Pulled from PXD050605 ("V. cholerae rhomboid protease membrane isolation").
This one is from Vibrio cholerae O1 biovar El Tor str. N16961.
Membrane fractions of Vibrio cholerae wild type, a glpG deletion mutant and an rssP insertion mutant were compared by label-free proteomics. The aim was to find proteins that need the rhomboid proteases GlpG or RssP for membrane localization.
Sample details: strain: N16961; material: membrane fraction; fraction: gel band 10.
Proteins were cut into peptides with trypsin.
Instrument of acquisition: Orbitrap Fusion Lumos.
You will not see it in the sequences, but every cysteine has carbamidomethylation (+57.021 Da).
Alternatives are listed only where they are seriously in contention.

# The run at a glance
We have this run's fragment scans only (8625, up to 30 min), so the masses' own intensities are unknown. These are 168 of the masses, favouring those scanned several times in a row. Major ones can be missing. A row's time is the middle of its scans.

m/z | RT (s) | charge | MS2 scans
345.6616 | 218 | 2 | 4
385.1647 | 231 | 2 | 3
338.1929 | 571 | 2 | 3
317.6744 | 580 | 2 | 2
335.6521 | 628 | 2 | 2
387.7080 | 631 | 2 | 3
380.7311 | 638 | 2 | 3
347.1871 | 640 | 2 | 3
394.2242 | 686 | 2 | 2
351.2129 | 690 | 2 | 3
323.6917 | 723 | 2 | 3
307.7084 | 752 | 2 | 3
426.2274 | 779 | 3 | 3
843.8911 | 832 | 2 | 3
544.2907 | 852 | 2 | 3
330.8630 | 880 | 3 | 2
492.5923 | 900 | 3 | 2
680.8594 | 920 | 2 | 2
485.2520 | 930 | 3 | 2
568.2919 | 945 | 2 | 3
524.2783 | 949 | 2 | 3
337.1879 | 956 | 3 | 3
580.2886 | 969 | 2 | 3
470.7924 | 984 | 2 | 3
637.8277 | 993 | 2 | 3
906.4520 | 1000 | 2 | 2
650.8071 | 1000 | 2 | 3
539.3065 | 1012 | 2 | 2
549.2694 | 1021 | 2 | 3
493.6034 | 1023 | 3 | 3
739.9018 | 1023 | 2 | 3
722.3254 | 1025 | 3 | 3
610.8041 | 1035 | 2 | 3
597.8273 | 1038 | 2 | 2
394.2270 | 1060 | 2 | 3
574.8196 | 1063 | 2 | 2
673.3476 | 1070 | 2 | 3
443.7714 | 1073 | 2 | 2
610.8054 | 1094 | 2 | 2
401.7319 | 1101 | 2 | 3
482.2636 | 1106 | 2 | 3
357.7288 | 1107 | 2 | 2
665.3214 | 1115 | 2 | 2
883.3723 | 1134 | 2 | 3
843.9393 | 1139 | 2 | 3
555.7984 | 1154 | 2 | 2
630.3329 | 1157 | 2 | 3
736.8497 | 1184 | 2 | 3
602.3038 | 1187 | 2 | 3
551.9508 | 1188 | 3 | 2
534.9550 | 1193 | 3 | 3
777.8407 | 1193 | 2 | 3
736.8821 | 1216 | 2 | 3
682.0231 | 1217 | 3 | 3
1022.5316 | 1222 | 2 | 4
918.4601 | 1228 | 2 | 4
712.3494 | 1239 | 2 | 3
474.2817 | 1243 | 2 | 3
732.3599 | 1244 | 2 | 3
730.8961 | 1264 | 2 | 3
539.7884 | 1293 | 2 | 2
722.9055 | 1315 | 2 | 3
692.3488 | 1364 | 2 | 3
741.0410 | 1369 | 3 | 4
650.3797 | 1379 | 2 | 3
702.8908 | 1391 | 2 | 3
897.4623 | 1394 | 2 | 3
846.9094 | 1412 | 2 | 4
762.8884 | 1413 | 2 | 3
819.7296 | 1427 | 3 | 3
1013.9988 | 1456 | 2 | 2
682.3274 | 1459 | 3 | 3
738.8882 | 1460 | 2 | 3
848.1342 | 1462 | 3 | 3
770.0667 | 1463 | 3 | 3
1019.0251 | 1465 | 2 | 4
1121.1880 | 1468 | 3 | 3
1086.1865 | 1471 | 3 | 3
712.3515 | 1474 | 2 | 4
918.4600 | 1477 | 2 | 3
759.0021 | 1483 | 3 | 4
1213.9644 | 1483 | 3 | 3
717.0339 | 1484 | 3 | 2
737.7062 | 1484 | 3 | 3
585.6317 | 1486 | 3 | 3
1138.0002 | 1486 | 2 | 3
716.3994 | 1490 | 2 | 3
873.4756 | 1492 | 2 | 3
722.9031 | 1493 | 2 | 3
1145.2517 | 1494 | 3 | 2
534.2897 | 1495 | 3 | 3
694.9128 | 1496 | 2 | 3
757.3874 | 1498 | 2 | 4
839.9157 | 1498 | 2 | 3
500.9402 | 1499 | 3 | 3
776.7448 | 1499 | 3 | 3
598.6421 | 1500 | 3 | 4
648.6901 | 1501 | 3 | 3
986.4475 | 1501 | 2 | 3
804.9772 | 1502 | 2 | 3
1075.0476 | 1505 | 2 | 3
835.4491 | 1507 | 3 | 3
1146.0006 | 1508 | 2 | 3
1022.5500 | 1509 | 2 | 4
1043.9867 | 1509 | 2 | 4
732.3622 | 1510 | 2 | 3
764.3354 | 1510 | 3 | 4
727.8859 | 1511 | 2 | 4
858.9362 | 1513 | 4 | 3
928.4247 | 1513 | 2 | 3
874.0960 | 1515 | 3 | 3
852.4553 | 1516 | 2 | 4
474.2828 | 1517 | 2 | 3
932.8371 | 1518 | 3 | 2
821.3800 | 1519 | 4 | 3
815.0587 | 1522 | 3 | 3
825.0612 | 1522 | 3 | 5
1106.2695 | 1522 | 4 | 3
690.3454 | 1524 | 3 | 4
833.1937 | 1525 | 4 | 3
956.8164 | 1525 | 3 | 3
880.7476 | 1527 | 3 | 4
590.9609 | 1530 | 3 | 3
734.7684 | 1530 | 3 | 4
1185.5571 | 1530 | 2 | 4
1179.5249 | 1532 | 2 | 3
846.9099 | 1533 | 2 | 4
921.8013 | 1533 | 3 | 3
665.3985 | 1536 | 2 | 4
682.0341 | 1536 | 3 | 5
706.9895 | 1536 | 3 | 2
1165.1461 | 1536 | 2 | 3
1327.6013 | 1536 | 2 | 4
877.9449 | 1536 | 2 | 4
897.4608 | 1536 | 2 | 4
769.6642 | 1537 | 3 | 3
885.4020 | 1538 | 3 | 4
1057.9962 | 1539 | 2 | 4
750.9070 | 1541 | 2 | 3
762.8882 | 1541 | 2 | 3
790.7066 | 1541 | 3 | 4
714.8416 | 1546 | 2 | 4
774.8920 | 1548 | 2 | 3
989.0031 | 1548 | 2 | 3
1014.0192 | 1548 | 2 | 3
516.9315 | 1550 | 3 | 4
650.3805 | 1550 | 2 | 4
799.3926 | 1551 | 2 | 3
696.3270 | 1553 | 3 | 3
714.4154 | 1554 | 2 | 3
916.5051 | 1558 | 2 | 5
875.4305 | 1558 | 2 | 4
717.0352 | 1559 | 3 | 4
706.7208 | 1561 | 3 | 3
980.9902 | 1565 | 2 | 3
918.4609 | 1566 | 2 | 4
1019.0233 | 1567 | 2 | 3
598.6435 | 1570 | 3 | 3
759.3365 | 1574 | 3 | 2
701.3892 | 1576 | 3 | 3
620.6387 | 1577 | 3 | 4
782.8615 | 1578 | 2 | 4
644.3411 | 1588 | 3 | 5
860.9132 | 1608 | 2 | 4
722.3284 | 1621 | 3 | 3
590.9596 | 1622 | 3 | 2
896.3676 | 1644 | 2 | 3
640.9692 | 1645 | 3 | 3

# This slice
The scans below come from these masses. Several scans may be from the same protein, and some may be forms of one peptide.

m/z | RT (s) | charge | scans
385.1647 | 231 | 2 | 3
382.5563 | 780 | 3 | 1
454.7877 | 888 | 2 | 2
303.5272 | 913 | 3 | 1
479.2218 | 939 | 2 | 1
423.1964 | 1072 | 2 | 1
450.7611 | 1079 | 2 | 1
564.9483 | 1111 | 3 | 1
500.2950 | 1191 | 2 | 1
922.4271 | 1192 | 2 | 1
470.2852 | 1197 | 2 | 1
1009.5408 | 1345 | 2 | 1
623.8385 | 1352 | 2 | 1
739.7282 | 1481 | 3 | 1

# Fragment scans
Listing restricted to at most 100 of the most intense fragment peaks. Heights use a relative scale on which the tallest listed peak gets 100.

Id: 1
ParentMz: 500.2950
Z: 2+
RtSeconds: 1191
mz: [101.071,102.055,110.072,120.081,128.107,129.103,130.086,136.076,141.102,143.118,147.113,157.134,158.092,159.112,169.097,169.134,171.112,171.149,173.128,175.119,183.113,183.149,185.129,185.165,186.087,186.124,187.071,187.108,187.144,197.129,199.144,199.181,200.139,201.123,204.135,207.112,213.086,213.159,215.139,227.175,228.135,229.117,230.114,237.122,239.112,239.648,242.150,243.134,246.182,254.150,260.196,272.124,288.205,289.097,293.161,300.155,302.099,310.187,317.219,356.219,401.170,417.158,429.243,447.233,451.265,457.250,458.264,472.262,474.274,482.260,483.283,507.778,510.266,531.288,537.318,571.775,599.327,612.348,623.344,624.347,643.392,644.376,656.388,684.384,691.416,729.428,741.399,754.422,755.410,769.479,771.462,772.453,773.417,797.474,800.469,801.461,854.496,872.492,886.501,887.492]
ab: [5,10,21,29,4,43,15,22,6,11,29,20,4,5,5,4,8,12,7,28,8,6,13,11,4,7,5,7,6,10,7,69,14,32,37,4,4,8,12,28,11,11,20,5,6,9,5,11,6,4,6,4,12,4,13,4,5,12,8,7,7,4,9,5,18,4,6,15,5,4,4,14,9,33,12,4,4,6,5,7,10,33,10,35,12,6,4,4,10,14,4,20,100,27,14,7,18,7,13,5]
Labelled peaks: y1 = 175.119; y2 = 288.205; y4 = 474.274; y5 = 531.288; y6 = 644.376; y7 = 773.417; y8 = 886.501; b2 = 227.175; b3 = 356.219; y1-NH3 = 158.092; y7-H2O = 755.410; a2 = 199.181; internal-LGG = 228.135; internal-ELG = 300.155; Imm-E = 102.055
Rank 1: IIELGGEIR
How sure: 99%
Source protein: FAD-dependent protein C-terminal domain-containing protein (VC_0806, Q9KTT2)

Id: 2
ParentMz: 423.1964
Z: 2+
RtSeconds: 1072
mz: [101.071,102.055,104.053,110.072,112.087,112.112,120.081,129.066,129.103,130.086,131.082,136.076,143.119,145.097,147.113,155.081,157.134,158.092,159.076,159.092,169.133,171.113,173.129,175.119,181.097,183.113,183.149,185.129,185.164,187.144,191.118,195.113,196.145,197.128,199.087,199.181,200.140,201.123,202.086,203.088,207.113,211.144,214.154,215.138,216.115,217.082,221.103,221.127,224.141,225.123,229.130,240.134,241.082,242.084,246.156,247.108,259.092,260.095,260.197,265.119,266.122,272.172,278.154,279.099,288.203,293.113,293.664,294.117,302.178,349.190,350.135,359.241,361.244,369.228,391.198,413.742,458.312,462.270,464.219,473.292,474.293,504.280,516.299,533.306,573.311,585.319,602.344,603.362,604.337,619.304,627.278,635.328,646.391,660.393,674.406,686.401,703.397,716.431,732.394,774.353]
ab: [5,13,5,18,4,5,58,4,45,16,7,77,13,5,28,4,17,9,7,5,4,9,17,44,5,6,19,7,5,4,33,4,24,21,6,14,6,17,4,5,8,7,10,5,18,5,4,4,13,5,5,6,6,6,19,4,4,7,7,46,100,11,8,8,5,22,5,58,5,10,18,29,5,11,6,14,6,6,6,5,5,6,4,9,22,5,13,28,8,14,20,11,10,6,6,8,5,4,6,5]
Labelled peaks: y1 = 147.113; y2 = 278.154; y3 = 349.190; y4 = 464.219; y5 = 627.278; y6 = 774.353; y1-H2O = 129.103; y1-NH3 = 130.086; a2 = 191.118; internal-YDA = 350.135; Imm-M = 104.053; Imm-F = 120.081; Imm-Y = 136.076
Rank 1: AFYDAMK
How sure: 99%
Source protein: DNA (cytosine-5-)-methyltransferase (VC_A0198, Q9KMW8)

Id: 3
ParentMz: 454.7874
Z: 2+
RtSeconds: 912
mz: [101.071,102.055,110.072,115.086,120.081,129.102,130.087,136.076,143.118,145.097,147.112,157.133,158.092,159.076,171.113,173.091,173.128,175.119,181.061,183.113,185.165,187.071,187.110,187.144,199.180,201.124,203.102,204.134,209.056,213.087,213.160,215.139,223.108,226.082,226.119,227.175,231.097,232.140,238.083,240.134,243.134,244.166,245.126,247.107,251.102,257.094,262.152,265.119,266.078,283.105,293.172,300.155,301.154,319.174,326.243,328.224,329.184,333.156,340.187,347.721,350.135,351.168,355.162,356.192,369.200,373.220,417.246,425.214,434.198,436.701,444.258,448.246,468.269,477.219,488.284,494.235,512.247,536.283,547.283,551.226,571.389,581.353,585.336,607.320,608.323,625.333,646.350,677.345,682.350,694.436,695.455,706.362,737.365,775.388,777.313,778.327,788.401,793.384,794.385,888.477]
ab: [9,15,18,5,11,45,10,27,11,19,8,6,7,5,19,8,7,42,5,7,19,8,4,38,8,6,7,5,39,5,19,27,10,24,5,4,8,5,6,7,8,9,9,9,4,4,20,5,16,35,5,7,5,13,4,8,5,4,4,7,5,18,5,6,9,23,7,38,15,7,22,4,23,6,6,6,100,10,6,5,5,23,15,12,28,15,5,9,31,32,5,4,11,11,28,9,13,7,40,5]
Labelled peaks: y1 = 175.119; y2 = 232.140; y3 = 369.200; y4 = 468.269; y5 = 581.353; y6 = 694.436; y6 2+ = 347.721; b2 = 215.139; b3 = 328.224; y1-NH3 = 158.092; a2 = 187.144; Imm-H = 110.072
Rank 1: TLLIVHGR
How sure: 99%
Source protein: Smr domain-containing protein (VC_2222, Q9KPZ0)
Further peaks fit a co-eluting peptide: TADGKIEVLDGSR (3+, m/z 454.24): b2 = 173.091; y2 = 262.152; y3 = 319.174; y4 = 434.198; y5 = 547.283; y6 = 646.350; y8 = 888.477

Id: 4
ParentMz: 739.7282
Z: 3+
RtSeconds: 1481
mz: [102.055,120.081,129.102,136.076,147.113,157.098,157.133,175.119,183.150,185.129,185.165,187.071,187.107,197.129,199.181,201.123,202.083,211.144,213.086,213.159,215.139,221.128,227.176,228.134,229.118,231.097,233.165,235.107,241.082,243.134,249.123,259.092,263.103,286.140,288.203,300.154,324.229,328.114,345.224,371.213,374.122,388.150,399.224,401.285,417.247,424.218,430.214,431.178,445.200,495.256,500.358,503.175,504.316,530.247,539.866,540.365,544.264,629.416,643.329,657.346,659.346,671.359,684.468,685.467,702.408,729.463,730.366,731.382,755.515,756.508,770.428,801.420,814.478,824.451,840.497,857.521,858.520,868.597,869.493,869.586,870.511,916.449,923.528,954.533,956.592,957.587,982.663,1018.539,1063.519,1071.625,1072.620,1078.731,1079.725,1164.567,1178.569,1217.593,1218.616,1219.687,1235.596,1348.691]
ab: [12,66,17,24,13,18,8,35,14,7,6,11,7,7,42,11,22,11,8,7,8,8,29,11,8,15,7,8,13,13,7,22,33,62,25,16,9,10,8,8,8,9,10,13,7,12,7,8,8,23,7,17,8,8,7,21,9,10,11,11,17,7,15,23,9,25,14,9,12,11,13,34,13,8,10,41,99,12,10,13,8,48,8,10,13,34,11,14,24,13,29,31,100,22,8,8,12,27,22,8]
Labelled peaks: y1 = 175.119; y2 = 288.203; y3 = 417.247; y5 = 659.346; y7 = 801.420; y8 = 916.449; y9 = 1063.519; y10 = 1164.567; y11 = 1235.596; y12 = 1348.691; b2 = 227.176; b6 = 671.359; b7 = 770.428; b8 = 869.493; y11-H2O = 1217.593; a2 = 199.181; internal-DSEV = 431.178; Imm-E = 102.055; Imm-F = 120.081
Rank 1: IIIDSEVVIATFDAANQELR
How sure: 99%
Source protein: UPF0319 protein VC_A0026 (VC_A0026, Q9KND9)
Further peaks fit a co-eluting peptide: EEFDVQTQVLLR (2+, m/z 738.89): b2 = 259.092; y3 = 401.285; y4 = 500.358; y6 = 729.463; y7 = 857.521; y8 = 956.592

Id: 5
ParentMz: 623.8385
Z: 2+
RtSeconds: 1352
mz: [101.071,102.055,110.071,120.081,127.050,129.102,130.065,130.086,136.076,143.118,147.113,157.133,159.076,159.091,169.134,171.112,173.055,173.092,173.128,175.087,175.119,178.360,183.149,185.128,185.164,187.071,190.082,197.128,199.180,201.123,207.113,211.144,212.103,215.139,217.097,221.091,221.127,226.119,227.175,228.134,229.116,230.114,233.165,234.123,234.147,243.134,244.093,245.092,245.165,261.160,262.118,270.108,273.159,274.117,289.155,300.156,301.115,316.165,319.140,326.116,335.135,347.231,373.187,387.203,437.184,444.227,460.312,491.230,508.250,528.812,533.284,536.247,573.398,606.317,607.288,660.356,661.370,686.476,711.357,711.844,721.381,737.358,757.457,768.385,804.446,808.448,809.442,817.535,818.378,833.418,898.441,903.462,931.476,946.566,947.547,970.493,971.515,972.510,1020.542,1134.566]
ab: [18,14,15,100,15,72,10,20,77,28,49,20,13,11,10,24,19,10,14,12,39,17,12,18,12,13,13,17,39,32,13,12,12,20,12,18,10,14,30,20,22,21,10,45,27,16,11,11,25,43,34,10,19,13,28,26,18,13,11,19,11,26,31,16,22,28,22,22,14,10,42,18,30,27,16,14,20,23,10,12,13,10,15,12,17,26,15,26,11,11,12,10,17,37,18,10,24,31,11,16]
Labelled peaks: y1 = 147.113; y2 = 234.147; y3 = 347.231; y4 = 460.312; y5 = 573.398; y6 = 686.476; y7 = 817.535; y8 = 946.566; b2 = 173.055; b3 = 301.115; y1-H2O = 129.102; y1-NH3 = 130.086; y9-H2O 2+ = 528.812; Imm-Q = 101.071; Imm-E = 102.055
Rank 1: GDQEMILLLSK
How sure: 90%
Source protein: Fumarate and nitrate reduction regulatory protein (fnr, P0C6D0)

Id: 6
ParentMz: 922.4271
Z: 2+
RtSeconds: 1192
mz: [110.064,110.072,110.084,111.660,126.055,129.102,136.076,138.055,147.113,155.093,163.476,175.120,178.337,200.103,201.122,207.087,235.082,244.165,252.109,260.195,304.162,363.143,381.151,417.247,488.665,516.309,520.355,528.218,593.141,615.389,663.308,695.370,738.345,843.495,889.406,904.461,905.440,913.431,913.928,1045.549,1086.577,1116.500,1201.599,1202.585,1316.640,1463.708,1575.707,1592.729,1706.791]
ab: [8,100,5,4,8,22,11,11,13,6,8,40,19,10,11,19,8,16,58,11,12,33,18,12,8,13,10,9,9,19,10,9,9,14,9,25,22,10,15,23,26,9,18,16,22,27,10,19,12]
Labelled peaks: y1 = 175.120; y2 = 304.162; y3 = 417.247; y4 = 516.309; y5 = 615.389; y7 = 843.495; y9 = 1086.577; y10 = 1201.599; y11 = 1316.640; y12 = 1463.708; y13 = 1592.729; y14 = 1706.791; b2 = 252.109; b3 = 381.151; b4 = 528.218; y13-NH3 = 1575.707; b2-NH3 = 235.082; b3-H2O = 363.143; prec-H2O 2+ = 913.431; prec-NH3 2+ = 913.928; Imm-H = 110.072
Rank 1: HNEFDDNEEVVVIER
How sure: 99%
Source protein: Chromosome segregation ATPase (VC_1423, Q9KS38)

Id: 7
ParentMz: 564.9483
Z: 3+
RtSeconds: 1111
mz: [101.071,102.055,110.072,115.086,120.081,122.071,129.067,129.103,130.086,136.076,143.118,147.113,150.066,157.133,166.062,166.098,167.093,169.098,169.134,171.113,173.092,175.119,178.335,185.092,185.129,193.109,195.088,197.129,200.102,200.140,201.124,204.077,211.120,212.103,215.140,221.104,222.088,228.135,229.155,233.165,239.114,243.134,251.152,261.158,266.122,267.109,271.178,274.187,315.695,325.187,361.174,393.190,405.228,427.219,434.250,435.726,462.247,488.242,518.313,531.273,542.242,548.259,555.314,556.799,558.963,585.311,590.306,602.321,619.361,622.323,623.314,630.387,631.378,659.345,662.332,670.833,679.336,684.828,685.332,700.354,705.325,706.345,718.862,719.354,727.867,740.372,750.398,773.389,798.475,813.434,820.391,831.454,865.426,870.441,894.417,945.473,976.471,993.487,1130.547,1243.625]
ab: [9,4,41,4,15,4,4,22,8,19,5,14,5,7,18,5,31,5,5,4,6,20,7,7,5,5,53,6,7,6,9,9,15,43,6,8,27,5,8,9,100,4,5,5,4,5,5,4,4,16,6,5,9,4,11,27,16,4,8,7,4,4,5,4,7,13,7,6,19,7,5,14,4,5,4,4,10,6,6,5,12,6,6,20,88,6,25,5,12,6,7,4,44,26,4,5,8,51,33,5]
Labelled peaks: y1 = 175.119; y2 = 274.187; y3 = 405.228; y4 = 518.313; y5 = 619.361; y6 = 750.398; y7 = 865.426; y8 = 993.487; y9 = 1130.547; y10 = 1243.625; y10 2+ = 622.323; y11 2+ = 679.336; y12 2+ = 727.867; b2 = 239.114; b6 = 700.354; y8-H2O 2+ = 488.242; y11-NH3 2+ = 670.833; y12-H2O 2+ = 718.862; y12-NH3 2+ = 719.354; b2-H2O = 221.104; a2 = 211.120; internal-TL-H2O = 197.129; internal-NI-CO = 200.140; internal-PN = 212.103; internal-TL = 215.140; internal-NI = 228.135; internal-IH = 251.152; internal-PNI = 325.187; internal-HPNI = 462.247; internal-PNIHQ = 590.306; Imm-Q = 101.071; Imm-H = 110.072
Rank 1: THPNIHQDMTLMVR
How sure: 99%
Source protein: Mechanosensing system component YbdG (VC_0265, Q9KV91)

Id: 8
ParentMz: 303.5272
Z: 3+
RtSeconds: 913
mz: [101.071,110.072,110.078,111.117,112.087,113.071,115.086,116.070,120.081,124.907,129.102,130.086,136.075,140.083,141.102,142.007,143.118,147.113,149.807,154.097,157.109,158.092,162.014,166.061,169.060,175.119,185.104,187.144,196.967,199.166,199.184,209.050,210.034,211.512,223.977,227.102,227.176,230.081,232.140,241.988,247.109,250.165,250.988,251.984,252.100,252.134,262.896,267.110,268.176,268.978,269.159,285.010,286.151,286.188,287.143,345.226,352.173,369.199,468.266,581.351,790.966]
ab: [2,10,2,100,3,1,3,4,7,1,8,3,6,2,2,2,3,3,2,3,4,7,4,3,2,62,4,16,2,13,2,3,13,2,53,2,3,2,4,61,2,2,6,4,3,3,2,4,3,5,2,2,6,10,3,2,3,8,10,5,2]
Same neutral mass as scan 3, in a different charge state and at about the same time. Shared peaks include that scan's y1, y2, y3, y4 and y5.
Labelled peaks: y1 = 175.119; y2 = 232.140; y3 = 369.199; y3 2+ = 185.104; y4 = 468.266; y5 = 581.351; y1-H2O = 157.109; y1-NH3 = 158.092; y3-NH3 = 352.173; a2 = 187.144; Imm-H = 110.072; Imm-R-NH3 = 112.087
Rank 1: TLLIVHGR
How sure: 95%
Source protein: Smr domain-containing protein (VC_2222, Q9KPZ0)

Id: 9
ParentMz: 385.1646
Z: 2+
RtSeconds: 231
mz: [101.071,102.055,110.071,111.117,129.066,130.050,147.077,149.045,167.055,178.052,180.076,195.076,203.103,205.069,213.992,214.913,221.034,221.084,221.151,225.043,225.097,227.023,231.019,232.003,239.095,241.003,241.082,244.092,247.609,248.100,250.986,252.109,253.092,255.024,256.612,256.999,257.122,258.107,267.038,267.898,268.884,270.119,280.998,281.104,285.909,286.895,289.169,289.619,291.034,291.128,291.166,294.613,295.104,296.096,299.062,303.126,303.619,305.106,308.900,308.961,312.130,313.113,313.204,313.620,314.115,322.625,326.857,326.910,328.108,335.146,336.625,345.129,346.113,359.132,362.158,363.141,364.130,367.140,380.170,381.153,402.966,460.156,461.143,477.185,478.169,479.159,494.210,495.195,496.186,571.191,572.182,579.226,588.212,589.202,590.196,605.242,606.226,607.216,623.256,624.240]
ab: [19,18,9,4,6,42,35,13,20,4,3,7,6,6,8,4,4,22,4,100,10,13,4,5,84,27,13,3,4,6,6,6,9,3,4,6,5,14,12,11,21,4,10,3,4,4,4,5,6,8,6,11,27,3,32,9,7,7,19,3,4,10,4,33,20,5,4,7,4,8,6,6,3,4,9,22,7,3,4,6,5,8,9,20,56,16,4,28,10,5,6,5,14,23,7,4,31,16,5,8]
Labelled peaks: no ion series assigned
Rank 1: no peptide assigned

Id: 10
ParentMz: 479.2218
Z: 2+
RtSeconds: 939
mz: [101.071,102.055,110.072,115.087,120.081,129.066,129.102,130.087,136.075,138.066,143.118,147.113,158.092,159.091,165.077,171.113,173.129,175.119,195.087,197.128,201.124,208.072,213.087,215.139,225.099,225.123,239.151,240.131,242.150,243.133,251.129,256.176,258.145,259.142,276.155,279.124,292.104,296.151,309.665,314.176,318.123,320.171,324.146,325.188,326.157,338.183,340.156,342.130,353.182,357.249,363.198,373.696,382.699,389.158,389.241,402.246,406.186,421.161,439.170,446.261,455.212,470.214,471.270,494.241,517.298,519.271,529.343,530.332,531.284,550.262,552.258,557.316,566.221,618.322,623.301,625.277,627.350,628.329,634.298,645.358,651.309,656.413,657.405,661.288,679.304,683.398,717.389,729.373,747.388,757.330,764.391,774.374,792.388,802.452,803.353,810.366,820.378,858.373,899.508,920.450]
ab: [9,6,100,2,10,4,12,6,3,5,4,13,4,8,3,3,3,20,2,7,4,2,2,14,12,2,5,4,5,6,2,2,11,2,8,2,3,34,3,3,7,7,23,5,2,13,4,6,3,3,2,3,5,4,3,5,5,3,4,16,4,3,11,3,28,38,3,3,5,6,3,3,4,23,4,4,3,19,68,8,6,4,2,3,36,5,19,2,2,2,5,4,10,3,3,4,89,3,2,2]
Labelled peaks: y1 = 175.119; y3 = 406.186; y4 = 519.271; y5 = 634.298; y6 = 820.378; b2 = 324.146; b3 = 439.170; b4 = 552.258; b5 = 623.301; y1-NH3 = 158.092; y2-NH3 = 318.123; y3-NH3 = 389.158; y6-NH3 = 803.353; b3-H2O = 421.161; a2 = 296.151; prec-H2O 2+ = 470.214; Imm-H = 110.072; Imm-W = 159.091
Rank 1: HWDLACR
How sure: 99%
Source protein: Mechanosensing system component YbdG (VC_0265, Q9KV91)
Further peaks fit a co-eluting peptide: ISHPDELQAGLEK (3+, m/z 479.58): y1 = 147.113; b2 = 201.124; y2 = 276.155; b3 = 338.183; y3 = 389.241; y4 = 446.261; y5 = 517.298; b5 = 550.262; y6 = 645.358; b6 = 679.304; b7 = 792.388; b8 = 920.450

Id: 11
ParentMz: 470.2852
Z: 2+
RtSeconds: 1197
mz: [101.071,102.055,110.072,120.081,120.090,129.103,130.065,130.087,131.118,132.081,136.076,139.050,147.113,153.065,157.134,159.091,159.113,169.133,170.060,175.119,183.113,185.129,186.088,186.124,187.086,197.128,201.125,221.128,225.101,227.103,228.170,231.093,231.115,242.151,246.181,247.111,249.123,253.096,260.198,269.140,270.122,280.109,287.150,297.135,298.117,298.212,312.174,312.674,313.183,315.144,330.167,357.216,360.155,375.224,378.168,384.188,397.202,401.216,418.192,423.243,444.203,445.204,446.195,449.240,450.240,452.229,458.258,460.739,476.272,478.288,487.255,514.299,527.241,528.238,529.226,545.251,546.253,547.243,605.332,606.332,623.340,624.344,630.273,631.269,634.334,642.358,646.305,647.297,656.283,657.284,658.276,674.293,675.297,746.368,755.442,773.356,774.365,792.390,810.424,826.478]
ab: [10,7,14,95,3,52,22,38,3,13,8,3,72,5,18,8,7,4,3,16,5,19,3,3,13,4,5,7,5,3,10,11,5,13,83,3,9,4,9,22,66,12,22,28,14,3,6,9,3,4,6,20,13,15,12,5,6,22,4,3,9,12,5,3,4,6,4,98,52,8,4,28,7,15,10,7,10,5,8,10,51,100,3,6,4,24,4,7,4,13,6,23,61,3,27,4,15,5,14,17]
Labelled peaks: y1 = 175.119; y3 = 401.216; y4 = 514.299; y5 = 642.358; y6 = 755.442; y7 = 826.478; b2 = 185.129; b3 = 298.212; y3-NH3 = 384.188; y5-H2O = 624.344; y5-H2O 2+ = 312.674; a2 = 157.134; Imm-Q = 101.071; Imm-E = 102.055
Rank 1: LALQLPER
How sure: 99%
Source protein: Aspartate carbamoyltransferase regulatory chain (pyrI, Q9KP65)

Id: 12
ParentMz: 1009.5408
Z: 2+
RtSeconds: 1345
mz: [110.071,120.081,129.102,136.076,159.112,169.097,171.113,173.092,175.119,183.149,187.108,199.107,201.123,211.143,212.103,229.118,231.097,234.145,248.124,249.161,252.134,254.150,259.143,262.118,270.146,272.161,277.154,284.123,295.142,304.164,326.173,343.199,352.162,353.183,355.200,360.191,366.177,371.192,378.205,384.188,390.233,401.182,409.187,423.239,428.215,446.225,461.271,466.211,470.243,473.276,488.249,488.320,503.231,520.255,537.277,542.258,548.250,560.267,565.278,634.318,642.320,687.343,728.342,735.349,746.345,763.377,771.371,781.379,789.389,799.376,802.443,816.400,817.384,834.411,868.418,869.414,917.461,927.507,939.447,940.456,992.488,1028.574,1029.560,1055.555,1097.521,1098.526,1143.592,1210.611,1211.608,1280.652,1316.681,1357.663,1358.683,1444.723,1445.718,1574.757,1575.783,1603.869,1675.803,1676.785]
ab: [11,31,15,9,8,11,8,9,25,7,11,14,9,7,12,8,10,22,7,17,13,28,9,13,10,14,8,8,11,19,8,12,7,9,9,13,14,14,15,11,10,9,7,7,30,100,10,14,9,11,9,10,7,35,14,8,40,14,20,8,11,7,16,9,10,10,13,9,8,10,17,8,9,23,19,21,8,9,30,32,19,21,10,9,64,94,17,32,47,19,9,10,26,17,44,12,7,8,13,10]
Labelled peaks: y2 = 234.145; y4 = 390.233; y5 = 461.271; b2 = 277.154; b3 = 378.205; b9 = 1055.555; b12 = 1444.723; y1-H2O = 129.102; y12-NH3 2+ = 642.320; b2-H2O = 259.143; b3-H2O = 360.191; b4-H2O = 473.276; b15-H2O 2+ = 834.411; a2 = 249.161; Imm-H = 110.071; Imm-Y = 136.076
Rank 1: YITILNHAELM[Oxidation]ELAGVSK
How sure: 60%
Close rivals: SVVEPLLHDTGPLGDLTVR (confidence 10%)
The fragments do not clearly separate these candidates.
Source protein: Fumarate and nitrate reduction regulatory protein (fnr, P0C6D0), if the peptide is right

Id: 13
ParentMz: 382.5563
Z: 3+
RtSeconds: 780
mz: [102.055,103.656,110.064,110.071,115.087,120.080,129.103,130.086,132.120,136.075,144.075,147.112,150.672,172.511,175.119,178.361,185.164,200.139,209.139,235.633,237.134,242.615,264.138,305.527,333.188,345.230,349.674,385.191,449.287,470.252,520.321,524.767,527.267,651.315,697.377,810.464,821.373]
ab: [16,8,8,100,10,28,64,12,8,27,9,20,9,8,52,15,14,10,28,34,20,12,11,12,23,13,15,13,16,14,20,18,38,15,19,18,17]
Labelled peaks: y1 = 175.119; y3 = 333.188; y4 = 470.252; y5 = 527.267; y5 2+ = 264.138; y7 = 697.377; y8 = 810.464; b2 = 237.134; b4 = 449.287; b5 = 520.321; b2-H2O 2+ = 110.064; a2 = 209.139; Imm-H = 110.071
Rank 1: HVVLAVGHSAR
How sure: 99%
Source protein: FAD-dependent protein C-terminal domain-containing protein (VC_0806, Q9KTT2)

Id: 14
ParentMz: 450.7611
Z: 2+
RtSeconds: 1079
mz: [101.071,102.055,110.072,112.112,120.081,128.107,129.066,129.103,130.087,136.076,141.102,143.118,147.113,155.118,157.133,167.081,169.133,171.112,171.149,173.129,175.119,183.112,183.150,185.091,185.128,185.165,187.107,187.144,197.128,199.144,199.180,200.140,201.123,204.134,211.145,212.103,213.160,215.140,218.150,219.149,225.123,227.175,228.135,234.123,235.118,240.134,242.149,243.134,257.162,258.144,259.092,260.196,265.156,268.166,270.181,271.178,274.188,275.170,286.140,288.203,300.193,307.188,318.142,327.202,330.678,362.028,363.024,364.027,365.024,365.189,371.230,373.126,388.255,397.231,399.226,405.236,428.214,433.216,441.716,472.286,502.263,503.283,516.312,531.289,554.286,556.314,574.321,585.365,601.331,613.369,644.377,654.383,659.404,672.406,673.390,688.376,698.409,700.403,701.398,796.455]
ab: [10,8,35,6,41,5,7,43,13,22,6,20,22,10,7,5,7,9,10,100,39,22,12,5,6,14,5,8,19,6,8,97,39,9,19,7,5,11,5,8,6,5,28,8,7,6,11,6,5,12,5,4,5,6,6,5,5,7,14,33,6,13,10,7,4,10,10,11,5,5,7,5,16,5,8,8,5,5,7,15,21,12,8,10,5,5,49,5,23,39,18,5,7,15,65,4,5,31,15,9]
Labelled peaks: y1 = 147.113; y2 = 275.170; y3 = 388.255; y4 = 503.283; y5 = 574.321; y6 = 673.390; b2 = 228.135; b3 = 327.202; y1-H2O = 129.103; y1-NH3 = 130.087; y2-H2O = 257.162; y2-NH3 = 258.144; y3-NH3 = 371.230; y5-H2O = 556.314; a2 = 200.140; internal-VAD = 286.140; internal-LVAD = 399.226; internal-ADLQ = 428.214; Imm-Q = 101.071
Rank 1: NLVADLQK
How sure: 99%
Source protein: DedD protein (VC_1002, Q9KTA1)

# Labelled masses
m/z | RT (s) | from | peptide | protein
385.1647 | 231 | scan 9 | unassigned | -
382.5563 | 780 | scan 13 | HVVLAVGHSAR | FAD-dependent protein C-terminal domain-containing protein (Q9KTT2)
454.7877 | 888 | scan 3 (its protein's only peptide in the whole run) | TLLIVHGR | Smr domain-containing protein (Q9KPZ0) (rests on one peptide)
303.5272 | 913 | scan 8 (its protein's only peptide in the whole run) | TLLIVHGR | Smr domain-containing protein (Q9KPZ0) (rests on one peptide)
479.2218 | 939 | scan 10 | HWDLACR | Mechanosensing system component YbdG (Q9KV91)
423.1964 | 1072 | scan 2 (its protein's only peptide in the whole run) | AFYDAMK | DNA (cytosine-5-)-methyltransferase (Q9KMW8) (rests on one peptide)
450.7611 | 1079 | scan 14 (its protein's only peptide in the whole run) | NLVADLQK | DedD protein (Q9KTA1) (rests on one peptide)
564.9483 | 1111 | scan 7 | THPNIHQDMTLMVR | Mechanosensing system component YbdG (Q9KV91)
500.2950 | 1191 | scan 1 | IIELGGEIR | FAD-dependent protein C-terminal domain-containing protein (Q9KTT2)
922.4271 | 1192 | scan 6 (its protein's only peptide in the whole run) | HNEFDDNEEVVVIER | Chromosome segregation ATPase (Q9KS38) (rests on one peptide)
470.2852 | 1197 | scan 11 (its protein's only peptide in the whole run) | LALQLPER | pyrI (rests on one peptide)
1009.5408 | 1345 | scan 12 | YITILNHAELM[Oxidation]ELAGVSK (uncertain) | fnr, if the peptide is right
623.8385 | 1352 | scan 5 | GDQEMILLLSK | fnr
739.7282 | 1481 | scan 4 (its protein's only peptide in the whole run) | IIIDSEVVIATFDAANQELR | VC_A0026 (rests on one peptide)

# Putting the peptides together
- Scans 1 and 13: 2 peptides of FAD-dependent protein C-terminal domain-containing protein (VC_0806, Q9KTT2). These scans cover residues 219-227 and 257-267 of its 538 residues.
- Scans 7 and 10: 2 peptides of Mechanosensing system component YbdG (VC_0265, Q9KV91). These scans cover residues 310-316 and 338-351 of its 412 residues.